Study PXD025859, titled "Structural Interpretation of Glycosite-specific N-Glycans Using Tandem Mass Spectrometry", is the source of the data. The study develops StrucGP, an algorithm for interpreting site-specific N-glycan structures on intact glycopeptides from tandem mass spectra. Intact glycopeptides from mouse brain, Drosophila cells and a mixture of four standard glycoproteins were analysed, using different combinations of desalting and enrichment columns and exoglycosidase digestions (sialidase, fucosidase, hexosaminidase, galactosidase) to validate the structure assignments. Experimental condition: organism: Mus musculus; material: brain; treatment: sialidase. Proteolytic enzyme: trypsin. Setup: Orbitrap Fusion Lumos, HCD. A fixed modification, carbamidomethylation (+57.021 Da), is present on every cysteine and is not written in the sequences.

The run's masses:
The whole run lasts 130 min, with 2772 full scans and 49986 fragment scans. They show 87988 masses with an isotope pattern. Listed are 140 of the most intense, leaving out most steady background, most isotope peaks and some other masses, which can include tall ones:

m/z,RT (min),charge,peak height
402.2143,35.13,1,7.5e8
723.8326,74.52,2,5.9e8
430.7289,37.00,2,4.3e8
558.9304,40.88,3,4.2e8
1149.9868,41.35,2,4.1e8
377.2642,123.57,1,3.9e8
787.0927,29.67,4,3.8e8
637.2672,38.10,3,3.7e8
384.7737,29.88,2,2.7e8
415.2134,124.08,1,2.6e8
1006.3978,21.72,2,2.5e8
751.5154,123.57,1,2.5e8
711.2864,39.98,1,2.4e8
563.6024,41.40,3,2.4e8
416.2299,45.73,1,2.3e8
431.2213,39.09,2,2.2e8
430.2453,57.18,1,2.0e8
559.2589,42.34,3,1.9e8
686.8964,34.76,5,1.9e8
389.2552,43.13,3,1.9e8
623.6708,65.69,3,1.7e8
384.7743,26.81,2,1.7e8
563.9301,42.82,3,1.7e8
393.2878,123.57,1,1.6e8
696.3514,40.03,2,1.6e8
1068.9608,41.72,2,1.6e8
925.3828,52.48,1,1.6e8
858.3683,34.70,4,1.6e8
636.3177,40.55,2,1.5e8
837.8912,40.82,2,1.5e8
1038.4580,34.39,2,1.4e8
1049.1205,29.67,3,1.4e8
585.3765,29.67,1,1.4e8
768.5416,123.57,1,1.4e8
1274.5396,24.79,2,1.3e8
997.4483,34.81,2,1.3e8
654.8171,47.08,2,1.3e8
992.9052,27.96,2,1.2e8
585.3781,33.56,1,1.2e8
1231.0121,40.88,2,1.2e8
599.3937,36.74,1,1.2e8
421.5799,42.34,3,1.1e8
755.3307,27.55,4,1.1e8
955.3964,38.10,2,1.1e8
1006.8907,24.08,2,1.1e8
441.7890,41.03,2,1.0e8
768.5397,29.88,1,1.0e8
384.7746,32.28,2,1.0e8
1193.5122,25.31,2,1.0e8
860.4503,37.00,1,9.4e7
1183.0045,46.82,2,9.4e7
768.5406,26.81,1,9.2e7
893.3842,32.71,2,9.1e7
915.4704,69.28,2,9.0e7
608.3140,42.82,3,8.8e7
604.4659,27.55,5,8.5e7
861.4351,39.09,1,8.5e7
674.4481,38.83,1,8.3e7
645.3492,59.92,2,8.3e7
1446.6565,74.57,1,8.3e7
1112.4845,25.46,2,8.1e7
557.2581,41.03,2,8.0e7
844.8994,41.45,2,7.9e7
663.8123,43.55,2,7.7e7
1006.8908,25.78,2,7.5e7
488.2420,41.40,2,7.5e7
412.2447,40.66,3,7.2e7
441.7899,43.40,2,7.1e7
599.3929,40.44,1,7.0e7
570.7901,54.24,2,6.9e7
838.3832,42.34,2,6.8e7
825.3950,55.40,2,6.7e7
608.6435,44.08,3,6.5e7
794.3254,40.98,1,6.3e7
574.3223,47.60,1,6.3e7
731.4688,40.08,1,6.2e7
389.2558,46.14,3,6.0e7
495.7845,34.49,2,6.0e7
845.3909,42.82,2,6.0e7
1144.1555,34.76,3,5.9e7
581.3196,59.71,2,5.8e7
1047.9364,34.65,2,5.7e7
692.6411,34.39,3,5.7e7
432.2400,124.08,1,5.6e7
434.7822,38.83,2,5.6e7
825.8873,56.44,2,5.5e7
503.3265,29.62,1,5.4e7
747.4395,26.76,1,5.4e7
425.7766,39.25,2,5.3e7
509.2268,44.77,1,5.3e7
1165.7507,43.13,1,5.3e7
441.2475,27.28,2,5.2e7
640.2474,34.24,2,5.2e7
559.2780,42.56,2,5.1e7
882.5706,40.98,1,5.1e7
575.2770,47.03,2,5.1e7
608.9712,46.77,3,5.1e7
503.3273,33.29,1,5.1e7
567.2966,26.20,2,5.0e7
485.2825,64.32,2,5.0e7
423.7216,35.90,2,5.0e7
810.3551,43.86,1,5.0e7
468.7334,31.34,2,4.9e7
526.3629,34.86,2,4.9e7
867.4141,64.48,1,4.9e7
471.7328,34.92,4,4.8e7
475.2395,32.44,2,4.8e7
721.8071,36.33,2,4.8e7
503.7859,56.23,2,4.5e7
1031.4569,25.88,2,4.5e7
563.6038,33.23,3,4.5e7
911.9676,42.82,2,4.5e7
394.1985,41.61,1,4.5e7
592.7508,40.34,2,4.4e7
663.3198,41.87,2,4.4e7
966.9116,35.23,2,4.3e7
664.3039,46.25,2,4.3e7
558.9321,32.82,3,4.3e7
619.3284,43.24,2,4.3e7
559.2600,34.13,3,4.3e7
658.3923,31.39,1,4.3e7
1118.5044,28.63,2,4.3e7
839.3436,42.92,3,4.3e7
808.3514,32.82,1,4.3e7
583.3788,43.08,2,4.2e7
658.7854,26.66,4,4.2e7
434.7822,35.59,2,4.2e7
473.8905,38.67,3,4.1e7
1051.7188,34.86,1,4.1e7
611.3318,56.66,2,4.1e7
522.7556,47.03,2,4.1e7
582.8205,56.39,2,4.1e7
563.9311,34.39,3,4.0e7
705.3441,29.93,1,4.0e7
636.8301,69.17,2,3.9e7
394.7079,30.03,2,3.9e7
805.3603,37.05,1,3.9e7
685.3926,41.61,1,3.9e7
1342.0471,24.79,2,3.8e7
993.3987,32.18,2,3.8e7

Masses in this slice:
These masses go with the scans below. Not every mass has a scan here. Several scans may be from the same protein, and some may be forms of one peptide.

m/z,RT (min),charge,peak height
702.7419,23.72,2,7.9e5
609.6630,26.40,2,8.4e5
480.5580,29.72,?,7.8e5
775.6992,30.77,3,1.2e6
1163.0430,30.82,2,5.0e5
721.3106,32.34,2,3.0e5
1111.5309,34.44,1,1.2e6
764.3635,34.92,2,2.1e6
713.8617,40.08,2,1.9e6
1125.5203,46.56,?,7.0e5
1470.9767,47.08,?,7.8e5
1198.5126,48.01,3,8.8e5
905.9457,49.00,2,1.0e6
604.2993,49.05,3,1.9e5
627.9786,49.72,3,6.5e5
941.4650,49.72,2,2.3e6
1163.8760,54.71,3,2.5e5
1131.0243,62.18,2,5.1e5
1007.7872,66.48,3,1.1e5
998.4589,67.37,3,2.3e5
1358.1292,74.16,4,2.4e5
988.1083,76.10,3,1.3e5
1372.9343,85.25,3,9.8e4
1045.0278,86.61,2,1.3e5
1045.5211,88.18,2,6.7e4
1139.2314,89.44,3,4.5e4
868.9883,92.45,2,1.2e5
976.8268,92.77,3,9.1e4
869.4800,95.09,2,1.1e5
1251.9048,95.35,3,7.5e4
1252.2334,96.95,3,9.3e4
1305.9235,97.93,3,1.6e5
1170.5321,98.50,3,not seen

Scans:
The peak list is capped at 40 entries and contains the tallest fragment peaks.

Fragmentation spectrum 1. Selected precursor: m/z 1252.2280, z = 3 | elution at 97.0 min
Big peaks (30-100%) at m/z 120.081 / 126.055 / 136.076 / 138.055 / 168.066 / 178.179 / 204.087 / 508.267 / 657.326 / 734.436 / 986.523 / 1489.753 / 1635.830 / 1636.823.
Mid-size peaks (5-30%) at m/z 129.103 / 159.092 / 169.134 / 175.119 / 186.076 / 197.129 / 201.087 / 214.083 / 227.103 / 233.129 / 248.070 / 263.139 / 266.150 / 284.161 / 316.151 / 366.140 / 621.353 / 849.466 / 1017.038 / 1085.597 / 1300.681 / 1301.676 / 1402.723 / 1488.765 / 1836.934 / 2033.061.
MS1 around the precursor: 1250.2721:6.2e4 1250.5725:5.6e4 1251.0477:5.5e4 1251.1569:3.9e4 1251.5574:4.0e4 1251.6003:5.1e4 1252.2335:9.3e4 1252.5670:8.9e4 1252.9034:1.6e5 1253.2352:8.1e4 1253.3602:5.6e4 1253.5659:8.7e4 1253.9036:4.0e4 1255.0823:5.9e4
Suggested sequence: SCGSSCADSFVSSSSSQ[Deamidated]PVSIFSTSQ[Deamidated]VHDLIFWR (80%)
From: a variant or close relative of Reticulon-3 (Rtn3, Q9ES97), if the peptide is right
Marked peaks: imm(F) at 120.081, imm(W) at 159.092, int PV-CO at 169.134, y(1) at 175.119, int PV at 197.129, int Q[Deamidated]P at 227.103, b(2) at 248.070, int PVS-H2O at 266.150, int PVS at 284.161, int SQ[Deamidated]V at 316.151, y(3) at 508.267, y(4) at 621.353, y(5) at 734.436, y(6) at 849.466, y(7) at 986.523, y(17)(2+) at 1017.038, y(8) at 1085.597, y(10) at 1301.676, y(11) at 1402.723, y(12) at 1489.753, y(13) at 1636.823, y(15) at 1836.934, y(17) at 2033.061

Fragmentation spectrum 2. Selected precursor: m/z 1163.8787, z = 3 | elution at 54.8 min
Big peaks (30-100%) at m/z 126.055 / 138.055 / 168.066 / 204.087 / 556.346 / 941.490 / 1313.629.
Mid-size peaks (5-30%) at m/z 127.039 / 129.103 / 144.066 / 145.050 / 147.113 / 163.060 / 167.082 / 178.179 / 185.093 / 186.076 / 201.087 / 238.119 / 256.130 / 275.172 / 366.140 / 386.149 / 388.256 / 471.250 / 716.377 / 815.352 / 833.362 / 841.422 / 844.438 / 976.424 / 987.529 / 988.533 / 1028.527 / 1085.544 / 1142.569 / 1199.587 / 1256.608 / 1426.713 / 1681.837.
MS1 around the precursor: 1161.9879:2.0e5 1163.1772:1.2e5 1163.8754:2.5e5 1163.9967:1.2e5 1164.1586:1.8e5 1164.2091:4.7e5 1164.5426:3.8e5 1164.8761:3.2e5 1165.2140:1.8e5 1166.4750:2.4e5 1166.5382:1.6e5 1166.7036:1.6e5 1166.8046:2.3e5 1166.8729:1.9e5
Suggested sequence: AESSAATQSPSVSSSSSGAEPSALGGGGGSPGACPALGAK (90%)
From: Reticulon-3 (Rtn3, Q9ES97)
Marked peaks: y(1)-H2O at 129.103, y(1) at 147.113, int SP-H2O at 167.082, int SP at 185.093, b(2) at 201.087, int PSA-H2O at 238.119, int PSA at 256.130, y(3) at 275.172, int PGAC at 386.149, y(4) at 388.256, y(10)(2+) at 471.250, y(6) at 556.346, y(7) at 716.377, b(9)-H2O at 815.352, b(9) at 833.362, y(20)(2+) at 841.422, y(9) at 844.438, y(10) at 941.490, y(11) at 1028.527, y(12) at 1085.544, y(13) at 1142.569, y(14) at 1199.587, y(15) at 1256.608, y(16) at 1313.629, y(17) at 1426.713, y(20) at 1681.837

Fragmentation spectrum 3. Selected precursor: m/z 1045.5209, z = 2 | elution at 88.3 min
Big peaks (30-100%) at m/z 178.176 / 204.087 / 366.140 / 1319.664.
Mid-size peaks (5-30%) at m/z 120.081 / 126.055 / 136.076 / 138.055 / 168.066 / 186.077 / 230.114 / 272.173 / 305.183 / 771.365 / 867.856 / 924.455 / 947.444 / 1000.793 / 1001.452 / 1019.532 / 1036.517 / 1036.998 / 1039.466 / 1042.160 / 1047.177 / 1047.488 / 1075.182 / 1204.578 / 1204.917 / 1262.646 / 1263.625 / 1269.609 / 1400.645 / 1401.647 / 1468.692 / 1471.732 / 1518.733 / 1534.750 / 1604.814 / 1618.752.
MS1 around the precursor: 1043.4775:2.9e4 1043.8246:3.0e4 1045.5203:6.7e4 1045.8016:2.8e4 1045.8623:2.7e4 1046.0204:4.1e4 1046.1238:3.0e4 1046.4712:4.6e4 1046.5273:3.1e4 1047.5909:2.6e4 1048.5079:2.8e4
Suggested sequence: EIGWADVGGWTGQ[Deamidated]GGSILGTK (70%)
From: ATP-dependent 6-phosphofructokinase, platelet type (Pfkp, Q9WUA3), if the peptide is right
Marked peaks: y(3) at 305.183, b(7) at 771.365, y(19)(2+) at 924.455, y(11) at 1019.532, p-H2O(2+) at 1036.517, p-NH3(2+) at 1036.998, y(13) at 1262.646, y(14) at 1319.664, y(17) at 1604.814

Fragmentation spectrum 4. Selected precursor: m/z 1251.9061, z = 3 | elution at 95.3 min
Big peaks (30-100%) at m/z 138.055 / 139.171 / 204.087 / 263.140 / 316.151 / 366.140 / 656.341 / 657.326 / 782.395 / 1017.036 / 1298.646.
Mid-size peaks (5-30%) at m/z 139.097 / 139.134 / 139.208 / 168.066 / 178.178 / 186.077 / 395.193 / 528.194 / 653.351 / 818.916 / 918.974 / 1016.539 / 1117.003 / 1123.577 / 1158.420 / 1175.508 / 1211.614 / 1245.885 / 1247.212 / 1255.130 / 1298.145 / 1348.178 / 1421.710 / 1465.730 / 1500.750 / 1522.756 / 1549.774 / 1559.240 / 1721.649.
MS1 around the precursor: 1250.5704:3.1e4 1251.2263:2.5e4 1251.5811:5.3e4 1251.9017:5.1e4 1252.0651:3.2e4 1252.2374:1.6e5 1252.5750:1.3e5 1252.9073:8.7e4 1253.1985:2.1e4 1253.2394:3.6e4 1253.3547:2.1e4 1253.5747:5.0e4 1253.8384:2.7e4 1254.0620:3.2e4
Suggested sequence: SCGSSCADSFVSSSSSQPVSIFSTSQ[Deamidated]VHDLIFWR (85%)
From: a variant or close relative of Reticulon-3 (Rtn3, Q9ES97)
Marked peaks: int SQ[Deamidated]V at 316.151, y(13)(2+) at 818.916, y(15)(2+) at 918.974, y(17)(2+) at 1017.036, b(11) at 1158.420, y(21)(2+) at 1211.614, y(22)(2+) at 1255.130, y(23)(2+) at 1298.646, y(24)(2+) at 1348.178, y(25)(2+) at 1421.710, y(27)(2+) at 1522.756, b(17) at 1721.649

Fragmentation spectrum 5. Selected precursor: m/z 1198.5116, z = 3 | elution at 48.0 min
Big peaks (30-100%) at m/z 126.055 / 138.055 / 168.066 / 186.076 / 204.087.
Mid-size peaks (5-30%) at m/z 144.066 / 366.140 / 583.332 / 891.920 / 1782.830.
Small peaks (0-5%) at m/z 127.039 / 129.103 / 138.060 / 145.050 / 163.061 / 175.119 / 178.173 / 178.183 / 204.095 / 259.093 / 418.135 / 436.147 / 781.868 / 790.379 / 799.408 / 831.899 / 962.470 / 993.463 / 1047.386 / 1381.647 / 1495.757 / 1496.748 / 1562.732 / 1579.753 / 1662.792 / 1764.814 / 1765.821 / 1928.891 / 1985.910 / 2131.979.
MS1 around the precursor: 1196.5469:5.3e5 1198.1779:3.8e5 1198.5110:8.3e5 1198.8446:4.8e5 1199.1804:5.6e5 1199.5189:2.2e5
Suggested sequence: IQDFN[Glycan:HexNAc6Hex4Fuc1]YTDHTLGR picked at isotope +1 (90%)
From: Gamma-aminobutyric acid type B receptor subunit 2 (Gabbr2, Q80T41)
Marked peaks: HexNAc fragment oxonium at 138.055, HexNAc fragment oxonium at 144.066, HexNAc-2H2O oxonium at 168.066, y(1) at 175.119, HexNAc-H2O oxonium at 186.076, HexNAc oxonium at 204.087, HexHexNAc oxonium at 366.140, y(5) at 583.332, Y0(2+) at 790.379, y(7) at 799.408, Y1(2+) at 891.920, y(8) at 962.470, Y2(2+) at 993.463, Y0 at 1579.753, Y1 at 1782.830, Y1+Fuc at 1928.891, Y2 at 1985.910, Y2+Fuc at 2131.979

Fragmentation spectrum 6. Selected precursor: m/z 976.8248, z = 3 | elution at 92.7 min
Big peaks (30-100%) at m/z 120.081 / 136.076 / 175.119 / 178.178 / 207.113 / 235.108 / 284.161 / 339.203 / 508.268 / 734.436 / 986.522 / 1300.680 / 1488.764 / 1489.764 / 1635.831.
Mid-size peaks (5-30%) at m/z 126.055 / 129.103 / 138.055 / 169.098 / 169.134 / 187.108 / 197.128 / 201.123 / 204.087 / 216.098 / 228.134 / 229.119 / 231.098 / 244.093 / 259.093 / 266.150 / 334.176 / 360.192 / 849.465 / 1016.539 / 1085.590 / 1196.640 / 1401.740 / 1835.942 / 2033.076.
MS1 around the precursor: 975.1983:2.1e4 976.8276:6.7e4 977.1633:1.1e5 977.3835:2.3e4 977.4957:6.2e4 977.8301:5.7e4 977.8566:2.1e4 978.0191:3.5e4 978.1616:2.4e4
Suggested sequence: SFVSSSSSQPVSIFSTSQVHDLIFWR (95%)
From: a variant or close relative of Reticulon-3 (Rtn3, Q9ES97)
Marked peaks: imm(F) at 120.081, int VS-H2O at 169.098, int PV-CO at 169.134, y(1) at 175.119, int VS at 187.108, int PV at 197.128, int SI at 201.123, a(2) at 207.113, int SQ at 216.098, int QV at 228.134, int DL at 229.119, b(2) at 235.108, int PVS-H2O at 266.150, int PVS at 284.161, b(3) at 334.176, y(3) at 508.268, y(5) at 734.436, y(6) at 849.465, y(7) at 986.522, y(17)(2+) at 1016.539, y(8) at 1085.590, y(10) at 1300.680, y(11) at 1401.740, y(12) at 1488.764, y(12) iso1 at 1489.764, y(13) at 1635.831, y(15) at 1835.942

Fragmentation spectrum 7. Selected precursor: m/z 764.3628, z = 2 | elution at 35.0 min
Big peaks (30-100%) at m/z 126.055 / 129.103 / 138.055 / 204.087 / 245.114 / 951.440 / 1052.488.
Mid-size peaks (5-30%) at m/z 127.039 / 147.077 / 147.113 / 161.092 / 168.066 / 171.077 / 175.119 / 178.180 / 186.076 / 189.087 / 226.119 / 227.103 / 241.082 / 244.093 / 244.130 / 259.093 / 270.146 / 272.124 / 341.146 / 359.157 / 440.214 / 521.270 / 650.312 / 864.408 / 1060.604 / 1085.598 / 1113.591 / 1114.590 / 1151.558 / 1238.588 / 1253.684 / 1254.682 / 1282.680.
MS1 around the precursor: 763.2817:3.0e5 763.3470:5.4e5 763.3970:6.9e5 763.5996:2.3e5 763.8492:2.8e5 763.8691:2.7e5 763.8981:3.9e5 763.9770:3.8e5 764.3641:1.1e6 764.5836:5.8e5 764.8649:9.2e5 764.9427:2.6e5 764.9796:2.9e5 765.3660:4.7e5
Suggested sequence: TSTSVTSVN[Deamidated]Q[Deamidated]ASTSR (98%)
From: Gamma-aminobutyric acid type B receptor subunit 2 (Gabbr2, Q80T41)
Marked peaks: a(2) at 161.092, b(2)-H2O at 171.077, y(1) at 175.119, b(2) at 189.087, b(3)-H2O at 272.124, b(4)-H2O at 359.157, y(5) at 521.270, y(6) at 650.312, y(8) at 864.408, y(9) at 951.440, y(10) at 1052.488, y(11) at 1151.558, y(12) at 1238.588

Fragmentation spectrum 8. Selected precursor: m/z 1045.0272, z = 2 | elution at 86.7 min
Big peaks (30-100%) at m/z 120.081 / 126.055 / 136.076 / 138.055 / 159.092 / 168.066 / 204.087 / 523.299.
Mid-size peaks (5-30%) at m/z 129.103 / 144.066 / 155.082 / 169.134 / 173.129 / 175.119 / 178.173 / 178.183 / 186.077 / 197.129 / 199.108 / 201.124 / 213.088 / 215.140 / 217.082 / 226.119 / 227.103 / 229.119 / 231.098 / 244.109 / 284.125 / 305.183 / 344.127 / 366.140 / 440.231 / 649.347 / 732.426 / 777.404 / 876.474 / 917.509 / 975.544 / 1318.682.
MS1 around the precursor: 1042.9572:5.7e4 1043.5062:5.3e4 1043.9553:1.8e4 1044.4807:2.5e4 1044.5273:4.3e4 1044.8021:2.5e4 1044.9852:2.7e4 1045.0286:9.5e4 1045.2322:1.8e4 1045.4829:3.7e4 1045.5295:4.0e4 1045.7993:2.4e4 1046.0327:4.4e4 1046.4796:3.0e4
Suggested sequence: EIGWADVGGWTGQGGSILGTK (60%)
From: ATP-dependent 6-phosphofructokinase, platelet type (Pfkp, Q9WUA3), if the peptide is right
Marked peaks: y(1)-H2O at 129.103, imm(W) at 159.092, a(2) at 215.140, y(3) at 305.183, y(8) at 732.426, y(10) at 917.509, y(14) at 1318.682

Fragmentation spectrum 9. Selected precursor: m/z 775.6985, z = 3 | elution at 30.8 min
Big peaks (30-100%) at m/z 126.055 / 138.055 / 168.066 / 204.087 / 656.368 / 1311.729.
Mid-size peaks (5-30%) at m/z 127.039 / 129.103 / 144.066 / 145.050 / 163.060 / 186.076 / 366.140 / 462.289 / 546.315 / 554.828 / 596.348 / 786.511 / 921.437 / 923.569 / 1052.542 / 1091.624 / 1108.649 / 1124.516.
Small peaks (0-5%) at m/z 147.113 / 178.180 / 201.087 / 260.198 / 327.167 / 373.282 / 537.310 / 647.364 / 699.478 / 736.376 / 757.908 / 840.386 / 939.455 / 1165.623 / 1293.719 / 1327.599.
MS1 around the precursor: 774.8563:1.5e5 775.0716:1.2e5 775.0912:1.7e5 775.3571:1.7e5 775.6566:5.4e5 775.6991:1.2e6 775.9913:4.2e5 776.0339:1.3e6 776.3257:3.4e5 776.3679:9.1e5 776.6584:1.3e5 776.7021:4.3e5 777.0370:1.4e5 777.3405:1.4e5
Suggested sequence: AN[Glycan:HexNAc2Hex5]HSGAVVLLK (90%)
From: Integrin alpha-6 (Itga6, Q61739)
Marked peaks: y(1)-H2O at 129.103, HexNAc fragment oxonium at 138.055, HexNAc fragment oxonium at 144.066, y(1) at 147.113, HexNAc-2H2O oxonium at 168.066, HexNAc-H2O oxonium at 186.076, HexNAc oxonium at 204.087, y(2) at 260.198, HexHexNAc oxonium at 366.140, y(3) at 373.282, y(9)(2+) at 462.289, Y0(2+) at 554.828, Y1(2+) at 656.368, y(7) at 699.478, b(8) at 736.376, Y2(2+) at 757.908, y(8) at 786.511, y(9) at 923.569, Y0 at 1108.649, Y1 at 1311.729

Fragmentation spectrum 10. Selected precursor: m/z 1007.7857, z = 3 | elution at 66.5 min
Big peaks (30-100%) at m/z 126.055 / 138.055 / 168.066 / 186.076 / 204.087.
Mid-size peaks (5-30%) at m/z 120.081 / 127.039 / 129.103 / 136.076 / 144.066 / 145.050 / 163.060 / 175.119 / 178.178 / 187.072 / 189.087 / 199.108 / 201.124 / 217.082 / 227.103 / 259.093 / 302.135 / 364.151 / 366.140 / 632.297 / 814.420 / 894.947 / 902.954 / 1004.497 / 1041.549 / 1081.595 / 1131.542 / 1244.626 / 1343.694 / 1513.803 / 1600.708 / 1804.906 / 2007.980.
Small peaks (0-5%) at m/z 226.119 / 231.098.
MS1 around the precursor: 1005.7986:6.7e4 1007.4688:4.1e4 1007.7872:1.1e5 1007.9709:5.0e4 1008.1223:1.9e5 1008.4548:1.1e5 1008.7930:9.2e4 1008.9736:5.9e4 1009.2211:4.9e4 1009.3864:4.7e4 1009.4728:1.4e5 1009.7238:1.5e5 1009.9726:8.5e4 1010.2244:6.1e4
Suggested sequence: SEFMGLVLN[Glycan:HexNAc2Hex5]STSNHLR (90%)
From: CUB and sushi domain-containing protein 1 (Csmd1, Q923L3)
Marked peaks: imm(F) at 120.081, HexNAc fragment oxonium at 138.055, HexNAc fragment oxonium at 144.066, HexNAc-2H2O oxonium at 168.066, y(1) at 175.119, HexNAc-H2O oxonium at 186.076, a(2) at 189.087, HexNAc oxonium at 204.087, b(2) at 217.082, b(3) at 364.151, HexHexNAc oxonium at 366.140, y(7) at 814.420, Y0(2+) at 902.954, Y1(2+) at 1004.497, y(9) at 1041.549, Y0 at 1804.906, Y1 at 2007.980

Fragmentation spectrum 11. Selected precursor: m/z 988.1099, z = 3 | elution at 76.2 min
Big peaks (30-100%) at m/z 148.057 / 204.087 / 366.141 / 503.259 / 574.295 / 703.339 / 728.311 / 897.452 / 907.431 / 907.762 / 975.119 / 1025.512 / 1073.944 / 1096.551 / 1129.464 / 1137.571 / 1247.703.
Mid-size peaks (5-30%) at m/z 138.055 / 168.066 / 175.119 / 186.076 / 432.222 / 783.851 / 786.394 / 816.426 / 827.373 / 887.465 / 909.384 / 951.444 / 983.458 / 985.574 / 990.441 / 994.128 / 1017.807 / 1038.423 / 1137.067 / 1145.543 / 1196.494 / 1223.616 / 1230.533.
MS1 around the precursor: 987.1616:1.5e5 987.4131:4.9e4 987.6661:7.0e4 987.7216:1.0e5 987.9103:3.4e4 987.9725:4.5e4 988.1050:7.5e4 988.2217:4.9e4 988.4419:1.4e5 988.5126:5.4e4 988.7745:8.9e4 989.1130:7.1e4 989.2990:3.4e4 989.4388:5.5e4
Suggested sequence: ILSDREEEEEEEEEAEEALEAAEQR (90%)
From: 1-phosphatidylinositol 4,5-bisphosphate phosphodiesterase delta-3 (Plcd3, Q8K2J0)
Marked peaks: y(1) at 175.119, y(3) at 432.222, y(4) at 503.259, y(5) at 574.295, y(6) at 703.339, y(7) at 816.426, y(8) at 887.465, b(15)(2+) at 909.384, b(17)(2+) at 1038.423, b(18)(2+) at 1073.944, y(10) at 1145.543

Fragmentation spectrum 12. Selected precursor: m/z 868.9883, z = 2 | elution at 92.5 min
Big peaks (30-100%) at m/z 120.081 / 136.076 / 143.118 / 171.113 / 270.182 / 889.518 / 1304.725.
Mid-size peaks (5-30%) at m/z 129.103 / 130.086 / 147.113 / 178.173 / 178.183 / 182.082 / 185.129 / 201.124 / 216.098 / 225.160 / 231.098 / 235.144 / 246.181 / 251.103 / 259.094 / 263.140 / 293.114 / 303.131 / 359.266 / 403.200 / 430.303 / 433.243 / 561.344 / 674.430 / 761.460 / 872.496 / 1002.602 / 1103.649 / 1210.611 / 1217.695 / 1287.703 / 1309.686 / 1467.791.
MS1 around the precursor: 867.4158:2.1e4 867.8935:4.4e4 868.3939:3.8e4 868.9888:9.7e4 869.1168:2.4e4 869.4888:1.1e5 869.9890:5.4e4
Suggested sequence: AVVYSNTIQSIMAIVK (99%)
From: Guanine nucleotide-binding protein G(i) subunit alpha-2 (Gnai2, P08752)
Marked peaks: y(1)-H2O at 129.103, y(1)-NH3 at 130.086, imm(Y) at 136.076, a(2) at 143.118, y(1) at 147.113, b(2) at 171.113, int AI at 185.129, int SI at 201.124, int NT at 216.098, int VY-CO at 235.144, y(2) at 246.181, int YS at 251.103, int VY at 263.140, b(3) at 270.182, int SNT at 303.131, y(3) at 359.266, int SIMA at 403.200, y(4) at 430.303, b(4) at 433.243, y(5) at 561.344, y(6) at 674.430, y(7) at 761.460, y(8)-NH3 at 872.496, y(8) at 889.518, y(9) at 1002.602, y(10) at 1103.649, y(11) at 1217.695, y(12)-NH3 at 1287.703, y(12) at 1304.725, y(13) at 1467.791

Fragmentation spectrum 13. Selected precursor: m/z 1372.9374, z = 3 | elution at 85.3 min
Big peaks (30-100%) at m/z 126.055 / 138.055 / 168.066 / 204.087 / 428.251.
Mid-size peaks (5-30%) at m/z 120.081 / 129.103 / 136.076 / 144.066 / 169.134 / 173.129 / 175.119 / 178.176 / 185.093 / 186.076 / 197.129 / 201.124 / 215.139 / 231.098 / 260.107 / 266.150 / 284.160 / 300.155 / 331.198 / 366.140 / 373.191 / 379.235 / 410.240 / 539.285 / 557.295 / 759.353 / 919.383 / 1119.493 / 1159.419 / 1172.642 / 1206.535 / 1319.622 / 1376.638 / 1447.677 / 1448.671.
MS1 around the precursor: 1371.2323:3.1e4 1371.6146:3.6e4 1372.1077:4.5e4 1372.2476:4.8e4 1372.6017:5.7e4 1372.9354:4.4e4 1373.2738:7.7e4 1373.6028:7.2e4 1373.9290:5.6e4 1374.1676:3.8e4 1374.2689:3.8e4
Suggested sequence: SCGSSCADSFVSSSSSQ[Deamidated]PVSIFSTSQAGLSSLCSDEPPSK picked at isotope +1 (45%); or SCGSSCADSFVSSSSSQPVSIFSTSQ[Deamidated]AGLSSLCSDEPPSK picked at isotope +1 (45%)
From: Reticulon-3 (Rtn3, Q9ES97)
Marked peaks (best match): imm(F) at 120.081, y(1)-H2O at 129.103, int PVS-H2O at 266.150, int PVS at 284.160, y(3) at 331.198, y(4)-H2O at 410.240, y(4) at 428.251, y(5)-H2O at 539.285, y(5) at 557.295, y(7) at 759.353, y(8) at 919.383, y(10) at 1119.493, y(11) at 1206.535, y(12) at 1319.622, y(13) at 1376.638, y(14) at 1447.677, y(14) iso1 at 1448.671

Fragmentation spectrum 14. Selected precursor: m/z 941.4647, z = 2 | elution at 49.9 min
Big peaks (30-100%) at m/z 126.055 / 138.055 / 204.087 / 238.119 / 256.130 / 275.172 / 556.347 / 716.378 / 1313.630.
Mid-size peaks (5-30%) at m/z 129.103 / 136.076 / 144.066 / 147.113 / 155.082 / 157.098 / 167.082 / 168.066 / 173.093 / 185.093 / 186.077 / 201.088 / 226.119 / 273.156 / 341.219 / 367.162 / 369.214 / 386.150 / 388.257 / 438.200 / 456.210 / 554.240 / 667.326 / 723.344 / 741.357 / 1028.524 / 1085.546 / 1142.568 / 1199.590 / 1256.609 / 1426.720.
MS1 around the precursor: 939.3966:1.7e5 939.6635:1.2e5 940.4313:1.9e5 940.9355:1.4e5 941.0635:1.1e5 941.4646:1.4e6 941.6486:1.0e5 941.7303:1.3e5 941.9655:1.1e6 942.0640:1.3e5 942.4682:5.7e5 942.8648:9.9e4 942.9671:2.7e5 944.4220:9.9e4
Against scan 2, this peptide measures about 1607.70 Da lighter. Shared peaks include that scan's y(7), y(11), y(12), y(13), y(14), y(15), y(16) and y(17).
Suggested sequence: AEPSALGGGGGSPGACPALGAK (99%)
From: Reticulon-3 (Rtn3, Q9ES97)
Marked peaks: y(1)-H2O at 129.103, y(1) at 147.113, a(2) at 173.093, b(2) at 201.088, int PGA at 226.119, int PSA-H2O at 238.119, int PSA at 256.130, y(3) at 275.172, b(4)-H2O at 367.162, int PSAL at 369.214, int PGAC at 386.150, y(4) at 388.257, b(5)-H2O at 438.200, b(5) at 456.210, int PGACPA at 554.240, y(6) at 556.347, y(7) at 716.378, y(11) at 1028.524, y(12) at 1085.546, y(13) at 1142.568, y(14) at 1199.590, y(15) at 1256.609, y(16) at 1313.630, y(17) at 1426.720

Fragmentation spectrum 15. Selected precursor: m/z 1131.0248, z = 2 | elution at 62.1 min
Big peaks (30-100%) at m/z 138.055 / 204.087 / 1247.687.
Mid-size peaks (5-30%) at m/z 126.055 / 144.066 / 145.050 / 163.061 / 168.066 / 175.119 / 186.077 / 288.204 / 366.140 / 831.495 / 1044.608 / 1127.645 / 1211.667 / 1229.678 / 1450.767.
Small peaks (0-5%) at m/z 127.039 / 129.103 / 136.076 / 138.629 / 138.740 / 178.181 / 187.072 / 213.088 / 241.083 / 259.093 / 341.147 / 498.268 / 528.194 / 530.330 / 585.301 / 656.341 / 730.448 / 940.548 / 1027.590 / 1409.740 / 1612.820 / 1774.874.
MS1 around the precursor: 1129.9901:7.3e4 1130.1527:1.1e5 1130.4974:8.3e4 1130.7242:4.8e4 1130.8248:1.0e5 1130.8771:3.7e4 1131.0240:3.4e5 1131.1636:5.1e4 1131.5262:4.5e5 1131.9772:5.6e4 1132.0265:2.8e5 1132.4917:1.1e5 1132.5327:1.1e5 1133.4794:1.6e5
Suggested sequence: N[Glycan:HexNAc2Hex5]VTSILELR (90%)
From: Teneurin-2 (Tenm2, Q9WTS5)
Marked peaks: HexNAc fragment oxonium at 138.055, HexNAc fragment oxonium at 144.066, HexNAc-2H2O oxonium at 168.066, y(1) at 175.119, HexNAc-H2O oxonium at 186.077, HexNAc oxonium at 204.087, y(2) at 288.204, HexHexNAc oxonium at 366.140, Hex2HexNAc oxonium at 528.194, y(4) at 530.330, y(6) at 730.448, y(7) at 831.495, Y0 at 1044.608, Y1 at 1247.687, Y2 at 1450.767, Y3 at 1612.820, Y4 at 1774.874

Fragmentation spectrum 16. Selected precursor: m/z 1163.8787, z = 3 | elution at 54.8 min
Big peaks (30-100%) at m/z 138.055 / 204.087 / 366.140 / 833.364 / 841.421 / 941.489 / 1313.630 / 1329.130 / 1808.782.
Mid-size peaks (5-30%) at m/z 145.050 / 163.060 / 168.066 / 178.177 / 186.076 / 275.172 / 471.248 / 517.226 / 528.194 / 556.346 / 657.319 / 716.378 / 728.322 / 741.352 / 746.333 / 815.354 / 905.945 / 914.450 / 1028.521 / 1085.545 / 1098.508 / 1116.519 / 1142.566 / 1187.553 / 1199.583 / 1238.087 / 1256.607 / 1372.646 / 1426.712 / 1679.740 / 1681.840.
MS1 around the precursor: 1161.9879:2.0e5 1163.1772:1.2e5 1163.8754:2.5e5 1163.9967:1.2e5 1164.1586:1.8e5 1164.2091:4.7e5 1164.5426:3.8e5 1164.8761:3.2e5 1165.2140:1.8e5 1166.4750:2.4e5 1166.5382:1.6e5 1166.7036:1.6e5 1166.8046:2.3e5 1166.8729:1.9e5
The same precursor as scan 2 and at about the same time. The peaks in common include scan 2's y(12), y(13), y(14), y(15), y(16), y(17), y(20) and y(20)(2+).
Suggested sequence: AESSAATQSPSVSSSSSGAEPSALGGGGGSPGACPALGAK (90%)
From: Reticulon-3 (Rtn3, Q9ES97)
Marked peaks: y(3) at 275.172, y(10)(2+) at 471.248, b(6) at 517.226, y(6) at 556.346, y(16)(2+) at 657.319, y(7) at 716.378, b(8)-H2O at 728.322, b(8) at 746.333, b(9)-H2O at 815.354, b(9) at 833.364, y(20)(2+) at 841.421, y(21)(2+) at 905.945, y(10) at 941.489, y(11) at 1028.521, y(12) at 1085.545, b(12)-H2O at 1098.508, b(12) at 1116.519, y(13) at 1142.566, y(28)(2+) at 1187.553, y(14) at 1199.583, y(15) at 1256.607, y(16) at 1313.630, y(31)(2+) at 1329.130, y(32)(2+) at 1372.646, y(17) at 1426.712, b(19) at 1679.740, y(20) at 1681.840, b(20) at 1808.782

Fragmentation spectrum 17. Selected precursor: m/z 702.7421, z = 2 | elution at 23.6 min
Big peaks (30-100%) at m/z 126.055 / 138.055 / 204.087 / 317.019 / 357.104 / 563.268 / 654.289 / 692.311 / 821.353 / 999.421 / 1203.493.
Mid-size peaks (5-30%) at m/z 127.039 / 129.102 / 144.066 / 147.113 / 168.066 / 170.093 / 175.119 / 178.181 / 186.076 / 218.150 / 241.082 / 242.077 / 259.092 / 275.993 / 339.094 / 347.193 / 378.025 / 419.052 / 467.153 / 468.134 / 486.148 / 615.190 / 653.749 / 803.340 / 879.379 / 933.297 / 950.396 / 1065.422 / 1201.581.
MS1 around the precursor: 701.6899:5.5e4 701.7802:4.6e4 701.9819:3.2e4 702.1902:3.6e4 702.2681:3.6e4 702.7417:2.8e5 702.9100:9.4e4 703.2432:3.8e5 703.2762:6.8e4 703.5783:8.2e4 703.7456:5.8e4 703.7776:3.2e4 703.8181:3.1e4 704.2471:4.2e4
Suggested sequence: GS[Phospho]DDEEESEEAK (99%)
From: Elongation factor 1-beta (Eef1b, O70251) (or a close relative)
Marked peaks: y(1)-H2O at 129.102, y(1) at 147.113, y(2) at 218.150, b(3)-H3PO4 at 242.077, y(3) at 347.193, b(4)-H3PO4 at 357.104, b(5)-H3PO4 at 486.148, y(5) at 563.268, b(6)-H3PO4 at 615.190, p-H3PO4(2+) at 653.749, y(6) at 692.311, y(7)-H2O at 803.340, y(7) at 821.353, y(8) at 950.396, y(9) at 1065.422

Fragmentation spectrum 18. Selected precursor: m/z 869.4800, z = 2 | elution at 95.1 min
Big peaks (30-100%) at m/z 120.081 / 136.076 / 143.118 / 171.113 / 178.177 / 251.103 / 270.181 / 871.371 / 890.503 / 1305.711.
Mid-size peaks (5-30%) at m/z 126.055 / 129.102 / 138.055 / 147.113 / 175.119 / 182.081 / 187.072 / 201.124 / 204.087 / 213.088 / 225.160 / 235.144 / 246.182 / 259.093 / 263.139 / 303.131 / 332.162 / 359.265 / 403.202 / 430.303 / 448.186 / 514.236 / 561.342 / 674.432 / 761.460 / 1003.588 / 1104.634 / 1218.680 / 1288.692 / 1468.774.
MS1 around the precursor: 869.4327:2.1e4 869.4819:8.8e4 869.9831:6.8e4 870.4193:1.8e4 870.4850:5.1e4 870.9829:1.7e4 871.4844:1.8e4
Relative to scan 12, this peptide measures about 0.98 Da heavier. The peaks in common include scan 12's b(3), y(1), y(2), y(3), y(4), y(5), y(6) and y(7). Shifted by that mass: that scan's y(8) to 890.503, y(9) to 1003.588, y(10) to 1104.634, y(11) to 1218.680, y(12) to 1305.711.
Suggested sequence: AVVYSNTIQ[Deamidated]SIMAIVK (99%)
From: Guanine nucleotide-binding protein G(i) subunit alpha-2 (Gnai2, P08752)
Marked peaks: y(1)-H2O at 129.102, imm(Y) at 136.076, a(2) at 143.118, y(1) at 147.113, b(2) at 171.113, int SI at 201.124, int VY-CO at 235.144, y(2) at 246.182, int YS at 251.103, int VY at 263.139, b(3) at 270.181, int SNT at 303.131, int SIM at 332.162, y(3) at 359.265, int SIMA at 403.202, y(4) at 430.303, y(5) at 561.342, y(6) at 674.432, y(7) at 761.460, y(8) at 890.503, y(9) at 1003.588, y(10) at 1104.634, y(11) at 1218.680, y(12)-NH3 at 1288.692, y(12) at 1305.711, y(13) at 1468.774

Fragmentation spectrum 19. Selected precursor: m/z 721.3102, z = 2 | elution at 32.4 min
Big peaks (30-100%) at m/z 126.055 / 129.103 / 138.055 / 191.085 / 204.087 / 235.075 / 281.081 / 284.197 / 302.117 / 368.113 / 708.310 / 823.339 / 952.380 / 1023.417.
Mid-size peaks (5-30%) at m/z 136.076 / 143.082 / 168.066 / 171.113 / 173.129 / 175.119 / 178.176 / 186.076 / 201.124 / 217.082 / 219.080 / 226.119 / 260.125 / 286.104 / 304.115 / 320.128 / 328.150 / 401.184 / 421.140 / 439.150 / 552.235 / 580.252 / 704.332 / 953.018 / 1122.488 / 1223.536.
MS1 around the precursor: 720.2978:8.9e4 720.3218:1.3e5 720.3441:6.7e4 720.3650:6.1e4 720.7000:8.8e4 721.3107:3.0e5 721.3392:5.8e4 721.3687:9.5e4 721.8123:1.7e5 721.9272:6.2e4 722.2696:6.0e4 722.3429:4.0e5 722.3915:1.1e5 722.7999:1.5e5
Suggested sequence: SMTVAEDQSASCR (99%)
From: Isoform 4 of Microtubule-associated protein 4 (Map4, P27546-4) (or a close relative)
Marked peaks: y(1) at 175.119, a(2) at 191.085, b(2) at 219.080, b(3)-H2O at 302.117, b(3) at 320.128, b(4)-H2O at 401.184, y(5) at 580.252, y(6) at 708.310, y(7) at 823.339, y(8) at 952.380, y(9) at 1023.417, y(10) at 1122.488, y(11) at 1223.536

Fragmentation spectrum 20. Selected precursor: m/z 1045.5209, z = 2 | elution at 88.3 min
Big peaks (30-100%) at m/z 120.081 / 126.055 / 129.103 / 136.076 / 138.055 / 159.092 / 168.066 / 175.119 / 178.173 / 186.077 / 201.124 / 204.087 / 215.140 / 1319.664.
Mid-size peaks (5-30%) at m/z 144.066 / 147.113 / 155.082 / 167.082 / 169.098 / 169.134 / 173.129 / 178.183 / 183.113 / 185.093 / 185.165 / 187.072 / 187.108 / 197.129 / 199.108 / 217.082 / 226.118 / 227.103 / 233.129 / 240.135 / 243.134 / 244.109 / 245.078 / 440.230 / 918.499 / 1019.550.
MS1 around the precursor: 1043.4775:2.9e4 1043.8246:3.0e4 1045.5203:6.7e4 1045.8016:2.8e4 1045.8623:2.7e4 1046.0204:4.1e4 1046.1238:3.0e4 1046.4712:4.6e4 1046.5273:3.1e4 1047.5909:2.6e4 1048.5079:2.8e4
Suggested sequence: EIGWADVGGWTGQ[Deamidated]GGSILGTK (45%)
From: ATP-dependent 6-phosphofructokinase, platelet type (Pfkp, Q9WUA3), if the peptide is right
Marked peaks: y(1)-H2O at 129.103, y(1) at 147.113, imm(W) at 159.092, a(2) at 215.140, b(2) at 243.134, y(10) at 918.499, y(11) at 1019.550, y(14) at 1319.664

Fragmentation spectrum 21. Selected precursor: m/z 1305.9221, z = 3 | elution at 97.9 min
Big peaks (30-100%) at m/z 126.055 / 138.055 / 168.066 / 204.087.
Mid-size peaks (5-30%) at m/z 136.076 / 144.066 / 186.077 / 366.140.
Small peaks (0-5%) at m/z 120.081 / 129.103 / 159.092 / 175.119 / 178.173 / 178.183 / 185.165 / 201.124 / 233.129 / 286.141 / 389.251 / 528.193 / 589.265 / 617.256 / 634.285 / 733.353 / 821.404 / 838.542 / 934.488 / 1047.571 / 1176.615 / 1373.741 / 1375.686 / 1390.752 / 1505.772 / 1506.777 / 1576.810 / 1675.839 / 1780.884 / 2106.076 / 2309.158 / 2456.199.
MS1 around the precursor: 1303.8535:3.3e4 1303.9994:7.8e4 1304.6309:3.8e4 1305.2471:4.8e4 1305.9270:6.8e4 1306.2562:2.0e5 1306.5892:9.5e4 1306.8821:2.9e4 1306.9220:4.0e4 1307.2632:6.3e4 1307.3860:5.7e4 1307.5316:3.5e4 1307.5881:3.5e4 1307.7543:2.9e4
Suggested sequence: VGEYNAVADTLEIINDTIR, glycosylated (about 1810 Da of glycan, composition uncertain) (90%)
From: Gamma-aminobutyric acid type B receptor subunit 2 (Gabbr2, Q80T41)
Marked peaks: a(2) at 129.103, imm(Y) at 136.076, HexNAc fragment oxonium at 138.055, HexNAc fragment oxonium at 144.066, HexNAc-2H2O oxonium at 168.066, y(1) at 175.119, HexNAc-H2O oxonium at 186.077, HexNAc oxonium at 204.087, b(3) at 286.141, HexHexNAc oxonium at 366.140, y(3) at 389.251, Hex2HexNAc oxonium at 528.193, b(6)-NH3 at 617.256, b(6) at 634.285, b(7) at 733.353, y(12) at 1373.741, b(13) at 1375.686, Y0 at 2106.076, Y1 at 2309.158

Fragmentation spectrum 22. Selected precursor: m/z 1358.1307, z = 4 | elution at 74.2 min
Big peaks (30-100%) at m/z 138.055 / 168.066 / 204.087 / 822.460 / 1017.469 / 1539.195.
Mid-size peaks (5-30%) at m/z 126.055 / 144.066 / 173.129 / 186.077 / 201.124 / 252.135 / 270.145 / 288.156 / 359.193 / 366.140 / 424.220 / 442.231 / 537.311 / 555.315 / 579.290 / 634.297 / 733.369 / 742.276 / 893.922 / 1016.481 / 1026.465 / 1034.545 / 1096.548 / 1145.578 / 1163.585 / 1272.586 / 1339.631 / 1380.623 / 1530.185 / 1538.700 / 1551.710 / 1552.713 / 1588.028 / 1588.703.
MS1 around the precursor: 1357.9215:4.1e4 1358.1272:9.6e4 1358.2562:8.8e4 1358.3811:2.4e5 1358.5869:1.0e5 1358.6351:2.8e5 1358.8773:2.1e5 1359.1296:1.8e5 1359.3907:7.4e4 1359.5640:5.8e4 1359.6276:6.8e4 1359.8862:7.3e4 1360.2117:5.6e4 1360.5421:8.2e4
Suggested sequence: none found

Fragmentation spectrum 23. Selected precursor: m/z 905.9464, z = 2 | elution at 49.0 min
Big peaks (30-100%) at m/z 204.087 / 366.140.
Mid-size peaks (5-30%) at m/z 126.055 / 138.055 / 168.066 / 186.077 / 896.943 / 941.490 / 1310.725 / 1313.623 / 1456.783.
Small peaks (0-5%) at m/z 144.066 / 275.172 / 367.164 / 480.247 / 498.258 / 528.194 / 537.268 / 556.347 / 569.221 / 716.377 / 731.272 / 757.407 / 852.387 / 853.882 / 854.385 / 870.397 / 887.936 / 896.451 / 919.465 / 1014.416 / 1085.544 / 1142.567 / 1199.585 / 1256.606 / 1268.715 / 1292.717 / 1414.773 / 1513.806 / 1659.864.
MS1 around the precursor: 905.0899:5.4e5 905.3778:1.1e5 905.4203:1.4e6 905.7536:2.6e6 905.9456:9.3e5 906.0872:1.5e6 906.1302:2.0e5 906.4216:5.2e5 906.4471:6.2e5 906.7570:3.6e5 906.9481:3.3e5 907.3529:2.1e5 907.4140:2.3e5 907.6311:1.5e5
Compared with scan 14, this peptide measures about 71.04 Da lighter. Recurring here: scan 14's y(3), y(6), y(7), y(12), y(13), y(14), y(15) and y(16).
Suggested sequence: EPSALGGGGGSPGACPALGAK (90%)
From: Reticulon-3 (Rtn3, Q9ES97)
Marked peaks: y(3) at 275.172, b(4)-H2O at 367.164, b(5)-H2O at 480.247, b(5) at 498.258, b(6)-H2O at 537.268, y(6) at 556.347, y(7) at 716.377, b(11)-H2O at 852.387, b(11) at 870.397, p-H2O(2+) at 896.943, y(10) at 941.490, y(12) at 1085.544, y(13) at 1142.567, y(14) at 1199.585, y(15) at 1256.606, y(16) at 1313.623

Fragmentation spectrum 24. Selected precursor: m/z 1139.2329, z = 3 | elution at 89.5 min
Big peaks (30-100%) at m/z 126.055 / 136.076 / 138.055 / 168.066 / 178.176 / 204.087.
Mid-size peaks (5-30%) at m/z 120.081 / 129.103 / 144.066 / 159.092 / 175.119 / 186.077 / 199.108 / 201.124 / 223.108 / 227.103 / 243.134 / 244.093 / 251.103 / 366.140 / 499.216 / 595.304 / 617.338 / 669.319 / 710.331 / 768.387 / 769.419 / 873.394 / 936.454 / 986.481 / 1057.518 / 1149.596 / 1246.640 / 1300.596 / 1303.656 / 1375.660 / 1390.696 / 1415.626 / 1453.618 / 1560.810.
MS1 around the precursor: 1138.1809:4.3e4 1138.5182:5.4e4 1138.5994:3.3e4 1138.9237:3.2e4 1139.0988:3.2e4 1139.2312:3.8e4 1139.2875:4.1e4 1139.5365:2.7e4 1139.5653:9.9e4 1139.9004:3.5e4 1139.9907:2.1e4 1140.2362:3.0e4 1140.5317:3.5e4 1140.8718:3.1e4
Suggested sequence: SYIEGYVPSQADVAVFEAVSGPPPADLCHALR (90%)
From: Elongation factor 1-beta (Eef1b, O70251)
Marked peaks: imm(F) at 120.081, imm(Y) at 136.076, y(1) at 175.119, a(2) at 223.108, b(2) at 251.103, int PSQAD at 499.216, y(6) at 769.419, y(10) at 1149.596, y(11) at 1246.640, y(12) at 1303.656, y(13) at 1390.696, y(15) at 1560.810

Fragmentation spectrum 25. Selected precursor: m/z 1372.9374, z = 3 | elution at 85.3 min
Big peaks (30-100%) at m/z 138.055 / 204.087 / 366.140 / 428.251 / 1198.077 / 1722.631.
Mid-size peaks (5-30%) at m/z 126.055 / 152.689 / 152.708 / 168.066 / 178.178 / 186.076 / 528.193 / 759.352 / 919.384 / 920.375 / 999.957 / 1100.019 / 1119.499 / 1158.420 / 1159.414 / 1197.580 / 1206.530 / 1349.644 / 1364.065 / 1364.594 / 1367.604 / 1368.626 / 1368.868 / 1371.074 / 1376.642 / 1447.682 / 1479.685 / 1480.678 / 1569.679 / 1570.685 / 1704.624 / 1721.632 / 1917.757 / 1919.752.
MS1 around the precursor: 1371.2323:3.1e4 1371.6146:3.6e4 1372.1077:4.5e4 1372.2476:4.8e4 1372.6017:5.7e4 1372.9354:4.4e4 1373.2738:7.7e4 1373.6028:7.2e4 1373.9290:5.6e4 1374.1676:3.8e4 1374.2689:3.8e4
Suggested sequence: SCGSSCADSFVSSSSSQPVSIFSTSQ[Deamidated]AGLSSLCSDEPPSK picked at isotope +1 (75%); or SCGSSCADSFVSSSSSQ[Deamidated]PVSIFSTSQAGLSSLCSDEPPSK picked at isotope +1 (10%)
From: Reticulon-3 (Rtn3, Q9ES97)
Marked peaks (best match): y(4) at 428.251, y(7) at 759.352, y(8) at 919.384, y(19)(2+) at 999.957, y(21)(2+) at 1100.019, y(10) at 1119.499, b(11) at 1158.420, b(11) iso1 at 1159.414, y(23)(2+) at 1198.077, y(11) at 1206.530, y(13) at 1376.642, y(14) at 1447.682, y(29)(2+) at 1479.685, b(17)-NH3 at 1704.624, b(17) at 1721.632, b(17) iso1 at 1722.631, b(19) at 1917.757

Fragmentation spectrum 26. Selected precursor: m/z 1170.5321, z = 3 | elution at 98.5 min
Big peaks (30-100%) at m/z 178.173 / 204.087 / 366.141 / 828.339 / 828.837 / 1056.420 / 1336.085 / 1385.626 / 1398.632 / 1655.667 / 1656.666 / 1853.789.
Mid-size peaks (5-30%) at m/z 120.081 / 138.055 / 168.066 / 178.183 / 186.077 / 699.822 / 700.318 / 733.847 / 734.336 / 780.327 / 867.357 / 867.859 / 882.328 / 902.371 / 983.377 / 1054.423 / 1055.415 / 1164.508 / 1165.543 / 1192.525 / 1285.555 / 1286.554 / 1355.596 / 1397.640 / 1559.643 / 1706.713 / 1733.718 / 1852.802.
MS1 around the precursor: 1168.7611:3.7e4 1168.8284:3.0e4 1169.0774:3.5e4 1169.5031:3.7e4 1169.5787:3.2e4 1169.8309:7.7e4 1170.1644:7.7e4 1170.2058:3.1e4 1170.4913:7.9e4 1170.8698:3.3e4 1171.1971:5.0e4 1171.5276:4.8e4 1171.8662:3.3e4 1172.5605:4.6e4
Suggested sequence: no confident match

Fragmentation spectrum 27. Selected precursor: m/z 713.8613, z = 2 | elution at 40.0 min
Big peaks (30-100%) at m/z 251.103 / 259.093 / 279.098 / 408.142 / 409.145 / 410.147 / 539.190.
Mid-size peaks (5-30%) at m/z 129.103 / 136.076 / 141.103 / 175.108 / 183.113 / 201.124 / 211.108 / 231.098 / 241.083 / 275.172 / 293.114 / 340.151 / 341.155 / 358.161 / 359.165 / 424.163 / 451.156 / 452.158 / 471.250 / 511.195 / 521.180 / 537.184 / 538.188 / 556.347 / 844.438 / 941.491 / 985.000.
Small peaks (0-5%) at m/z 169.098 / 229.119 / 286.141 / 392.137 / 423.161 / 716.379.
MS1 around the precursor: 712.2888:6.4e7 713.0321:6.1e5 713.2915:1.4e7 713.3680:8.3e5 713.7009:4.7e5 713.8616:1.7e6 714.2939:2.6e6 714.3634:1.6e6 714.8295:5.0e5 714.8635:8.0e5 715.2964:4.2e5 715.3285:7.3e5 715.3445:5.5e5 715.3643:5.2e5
Relative to scan 23, the neutral mass is about 384.17 Da lighter. The peaks in common include scan 23's y(3), y(6), y(7) and y(10).
Suggested sequence: LGGGGGSPGACPALGAK (90%)
From: Reticulon-3 (Rtn3, Q9ES97)
Marked peaks: y(1)-H2O at 129.103, y(2)-NH3 at 201.124, y(3) at 275.172, y(10)(2+) at 471.250, y(6) at 556.347, y(7) at 716.379, y(9) at 844.438, y(10) at 941.491

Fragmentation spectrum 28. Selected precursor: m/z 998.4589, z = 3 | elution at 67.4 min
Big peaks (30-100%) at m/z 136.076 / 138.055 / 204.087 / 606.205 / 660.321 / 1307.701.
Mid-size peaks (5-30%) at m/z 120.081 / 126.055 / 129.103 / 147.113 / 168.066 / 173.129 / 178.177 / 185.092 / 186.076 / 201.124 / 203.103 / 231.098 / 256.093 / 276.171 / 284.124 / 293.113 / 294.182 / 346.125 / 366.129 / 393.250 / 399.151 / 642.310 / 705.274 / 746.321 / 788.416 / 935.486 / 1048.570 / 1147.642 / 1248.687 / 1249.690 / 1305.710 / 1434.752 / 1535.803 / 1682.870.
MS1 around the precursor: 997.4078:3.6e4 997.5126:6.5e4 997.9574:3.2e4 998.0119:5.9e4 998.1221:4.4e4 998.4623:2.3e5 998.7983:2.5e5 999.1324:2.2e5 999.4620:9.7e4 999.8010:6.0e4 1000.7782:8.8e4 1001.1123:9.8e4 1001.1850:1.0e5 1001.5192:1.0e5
Suggested sequence: TEDGTANAGSDYEFTEGTVIFKPGETQ[Deamidated]K (85%)
From: Sodium/calcium exchanger 1 (Q9ET74)
Marked peaks: imm(F) at 120.081, y(1)-H2O at 129.103, imm(Y) at 136.076, y(1) at 147.113, int TV-CO at 173.129, int TV at 201.124, a(2) at 203.103, b(2) at 231.098, int FK at 276.171, int PGE at 284.124, int YE at 293.113, b(3) at 346.125, int SDY at 366.129, y(6)-H2O at 642.310, y(6) at 660.321, y(7) at 788.416, y(8) at 935.486, y(9) at 1048.570, y(10) at 1147.642, y(11) at 1248.687, y(11) iso1 at 1249.690, y(12) at 1305.710, y(13) at 1434.752, y(14) at 1535.803, y(15) at 1682.870

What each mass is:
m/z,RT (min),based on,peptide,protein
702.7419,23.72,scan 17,GS[Phospho]DDEEESEEAK,Eef1b (or a close relative)
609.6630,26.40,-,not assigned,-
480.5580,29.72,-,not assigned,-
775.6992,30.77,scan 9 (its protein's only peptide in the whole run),AN[Glycan:HexNAc2Hex5]HSGAVVLLK,Itga6 (rests on one peptide)
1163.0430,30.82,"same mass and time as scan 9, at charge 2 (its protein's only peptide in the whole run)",AN[Glycan:HexNAc2Hex5]HSGAVVLLK,Itga6 (rests on one peptide)
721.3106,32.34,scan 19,SMTVAEDQSASCR,Map4 (or a close relative)
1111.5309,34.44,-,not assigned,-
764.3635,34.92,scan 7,TSTSVTSVN[Deamidated]Q[Deamidated]ASTSR,Gabbr2
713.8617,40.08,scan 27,LGGGGGSPGACPALGAK,Rtn3
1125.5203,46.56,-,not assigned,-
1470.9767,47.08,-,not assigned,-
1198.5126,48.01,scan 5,IQDFN[Glycan:HexNAc6Hex4Fuc1]YTDHTLGR picked at isotope +1,Gabbr2
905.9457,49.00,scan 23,EPSALGGGGGSPGACPALGAK,Rtn3
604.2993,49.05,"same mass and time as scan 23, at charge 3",EPSALGGGGGSPGACPALGAK,Rtn3
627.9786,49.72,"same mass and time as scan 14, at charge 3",AEPSALGGGGGSPGACPALGAK,Rtn3
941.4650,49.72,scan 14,AEPSALGGGGGSPGACPALGAK,Rtn3
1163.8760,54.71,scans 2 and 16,AESSAATQSPSVSSSSSGAEPSALGGGGGSPGACPALGAK,Rtn3
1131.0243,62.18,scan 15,N[Glycan:HexNAc2Hex5]VTSILELR,Tenm2
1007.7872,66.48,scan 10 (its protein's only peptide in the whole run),SEFMGLVLN[Glycan:HexNAc2Hex5]STSNHLR,Csmd1 (rests on one peptide)
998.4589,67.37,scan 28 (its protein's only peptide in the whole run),TEDGTANAGSDYEFTEGTVIFKPGETQ[Deamidated]K,Sodium/calcium exchanger 1 (Q9ET74) (rests on one peptide)
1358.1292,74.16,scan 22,not assigned,-
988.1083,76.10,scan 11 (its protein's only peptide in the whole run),ILSDREEEEEEEEEAEEALEAAEQR,Plcd3 (rests on one peptide)
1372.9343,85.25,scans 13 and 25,SCGSSCADSFVSSSSSQPVSIFSTSQ[Deamidated]AGLSSLCSDEPPSK picked at isotope +1 (uncertain),Rtn3
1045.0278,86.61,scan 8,EIGWADVGGWTGQGGSILGTK (uncertain),"Pfkp, if the peptide is right"
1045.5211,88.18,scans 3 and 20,EIGWADVGGWTGQ[Deamidated]GGSILGTK (uncertain),"Pfkp, if the peptide is right"
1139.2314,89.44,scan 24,SYIEGYVPSQADVAVFEAVSGPPPADLCHALR,Eef1b
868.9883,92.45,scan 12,AVVYSNTIQSIMAIVK,Gnai2
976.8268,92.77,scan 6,SFVSSSSSQPVSIFSTSQVHDLIFWR,a variant or close relative of Rtn3
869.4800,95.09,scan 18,AVVYSNTIQ[Deamidated]SIMAIVK,Gnai2
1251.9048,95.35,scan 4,SCGSSCADSFVSSSSSQPVSIFSTSQ[Deamidated]VHDLIFWR,a variant or close relative of Rtn3
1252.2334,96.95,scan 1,SCGSSCADSFVSSSSSQ[Deamidated]PVSIFSTSQ[Deamidated]VHDLIFWR (uncertain),"a variant or close relative of Rtn3, if the peptide is right"
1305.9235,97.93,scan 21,"VGEYNAVADTLEIINDTIR, glycosylated (about 1810 Da of glycan, composition uncertain)",Gabbr2
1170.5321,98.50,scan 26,not assigned,-

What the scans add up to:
- Scans 2, 4, 6, 13, 14, 16, 23, 25 and 27: 7 peptides of Reticulon-3 (Rtn3, Q9ES97) or of its close relatives. Scan 1 may belong here too.
- Scans 5, 7 and 21: 3 peptides of Gamma-aminobutyric acid type B receptor subunit 2 (Gabbr2, Q80T41). These scans cover residues 384-396, 438-456 and 772-786 of its 940 residues.
- Scans 17 and 24: 2 peptides of Elongation factor 1-beta (Eef1b, O70251). These scans cover residues 23-54 and 105-116 of its 225 residues. 1 of the peptides could also come from a close relative.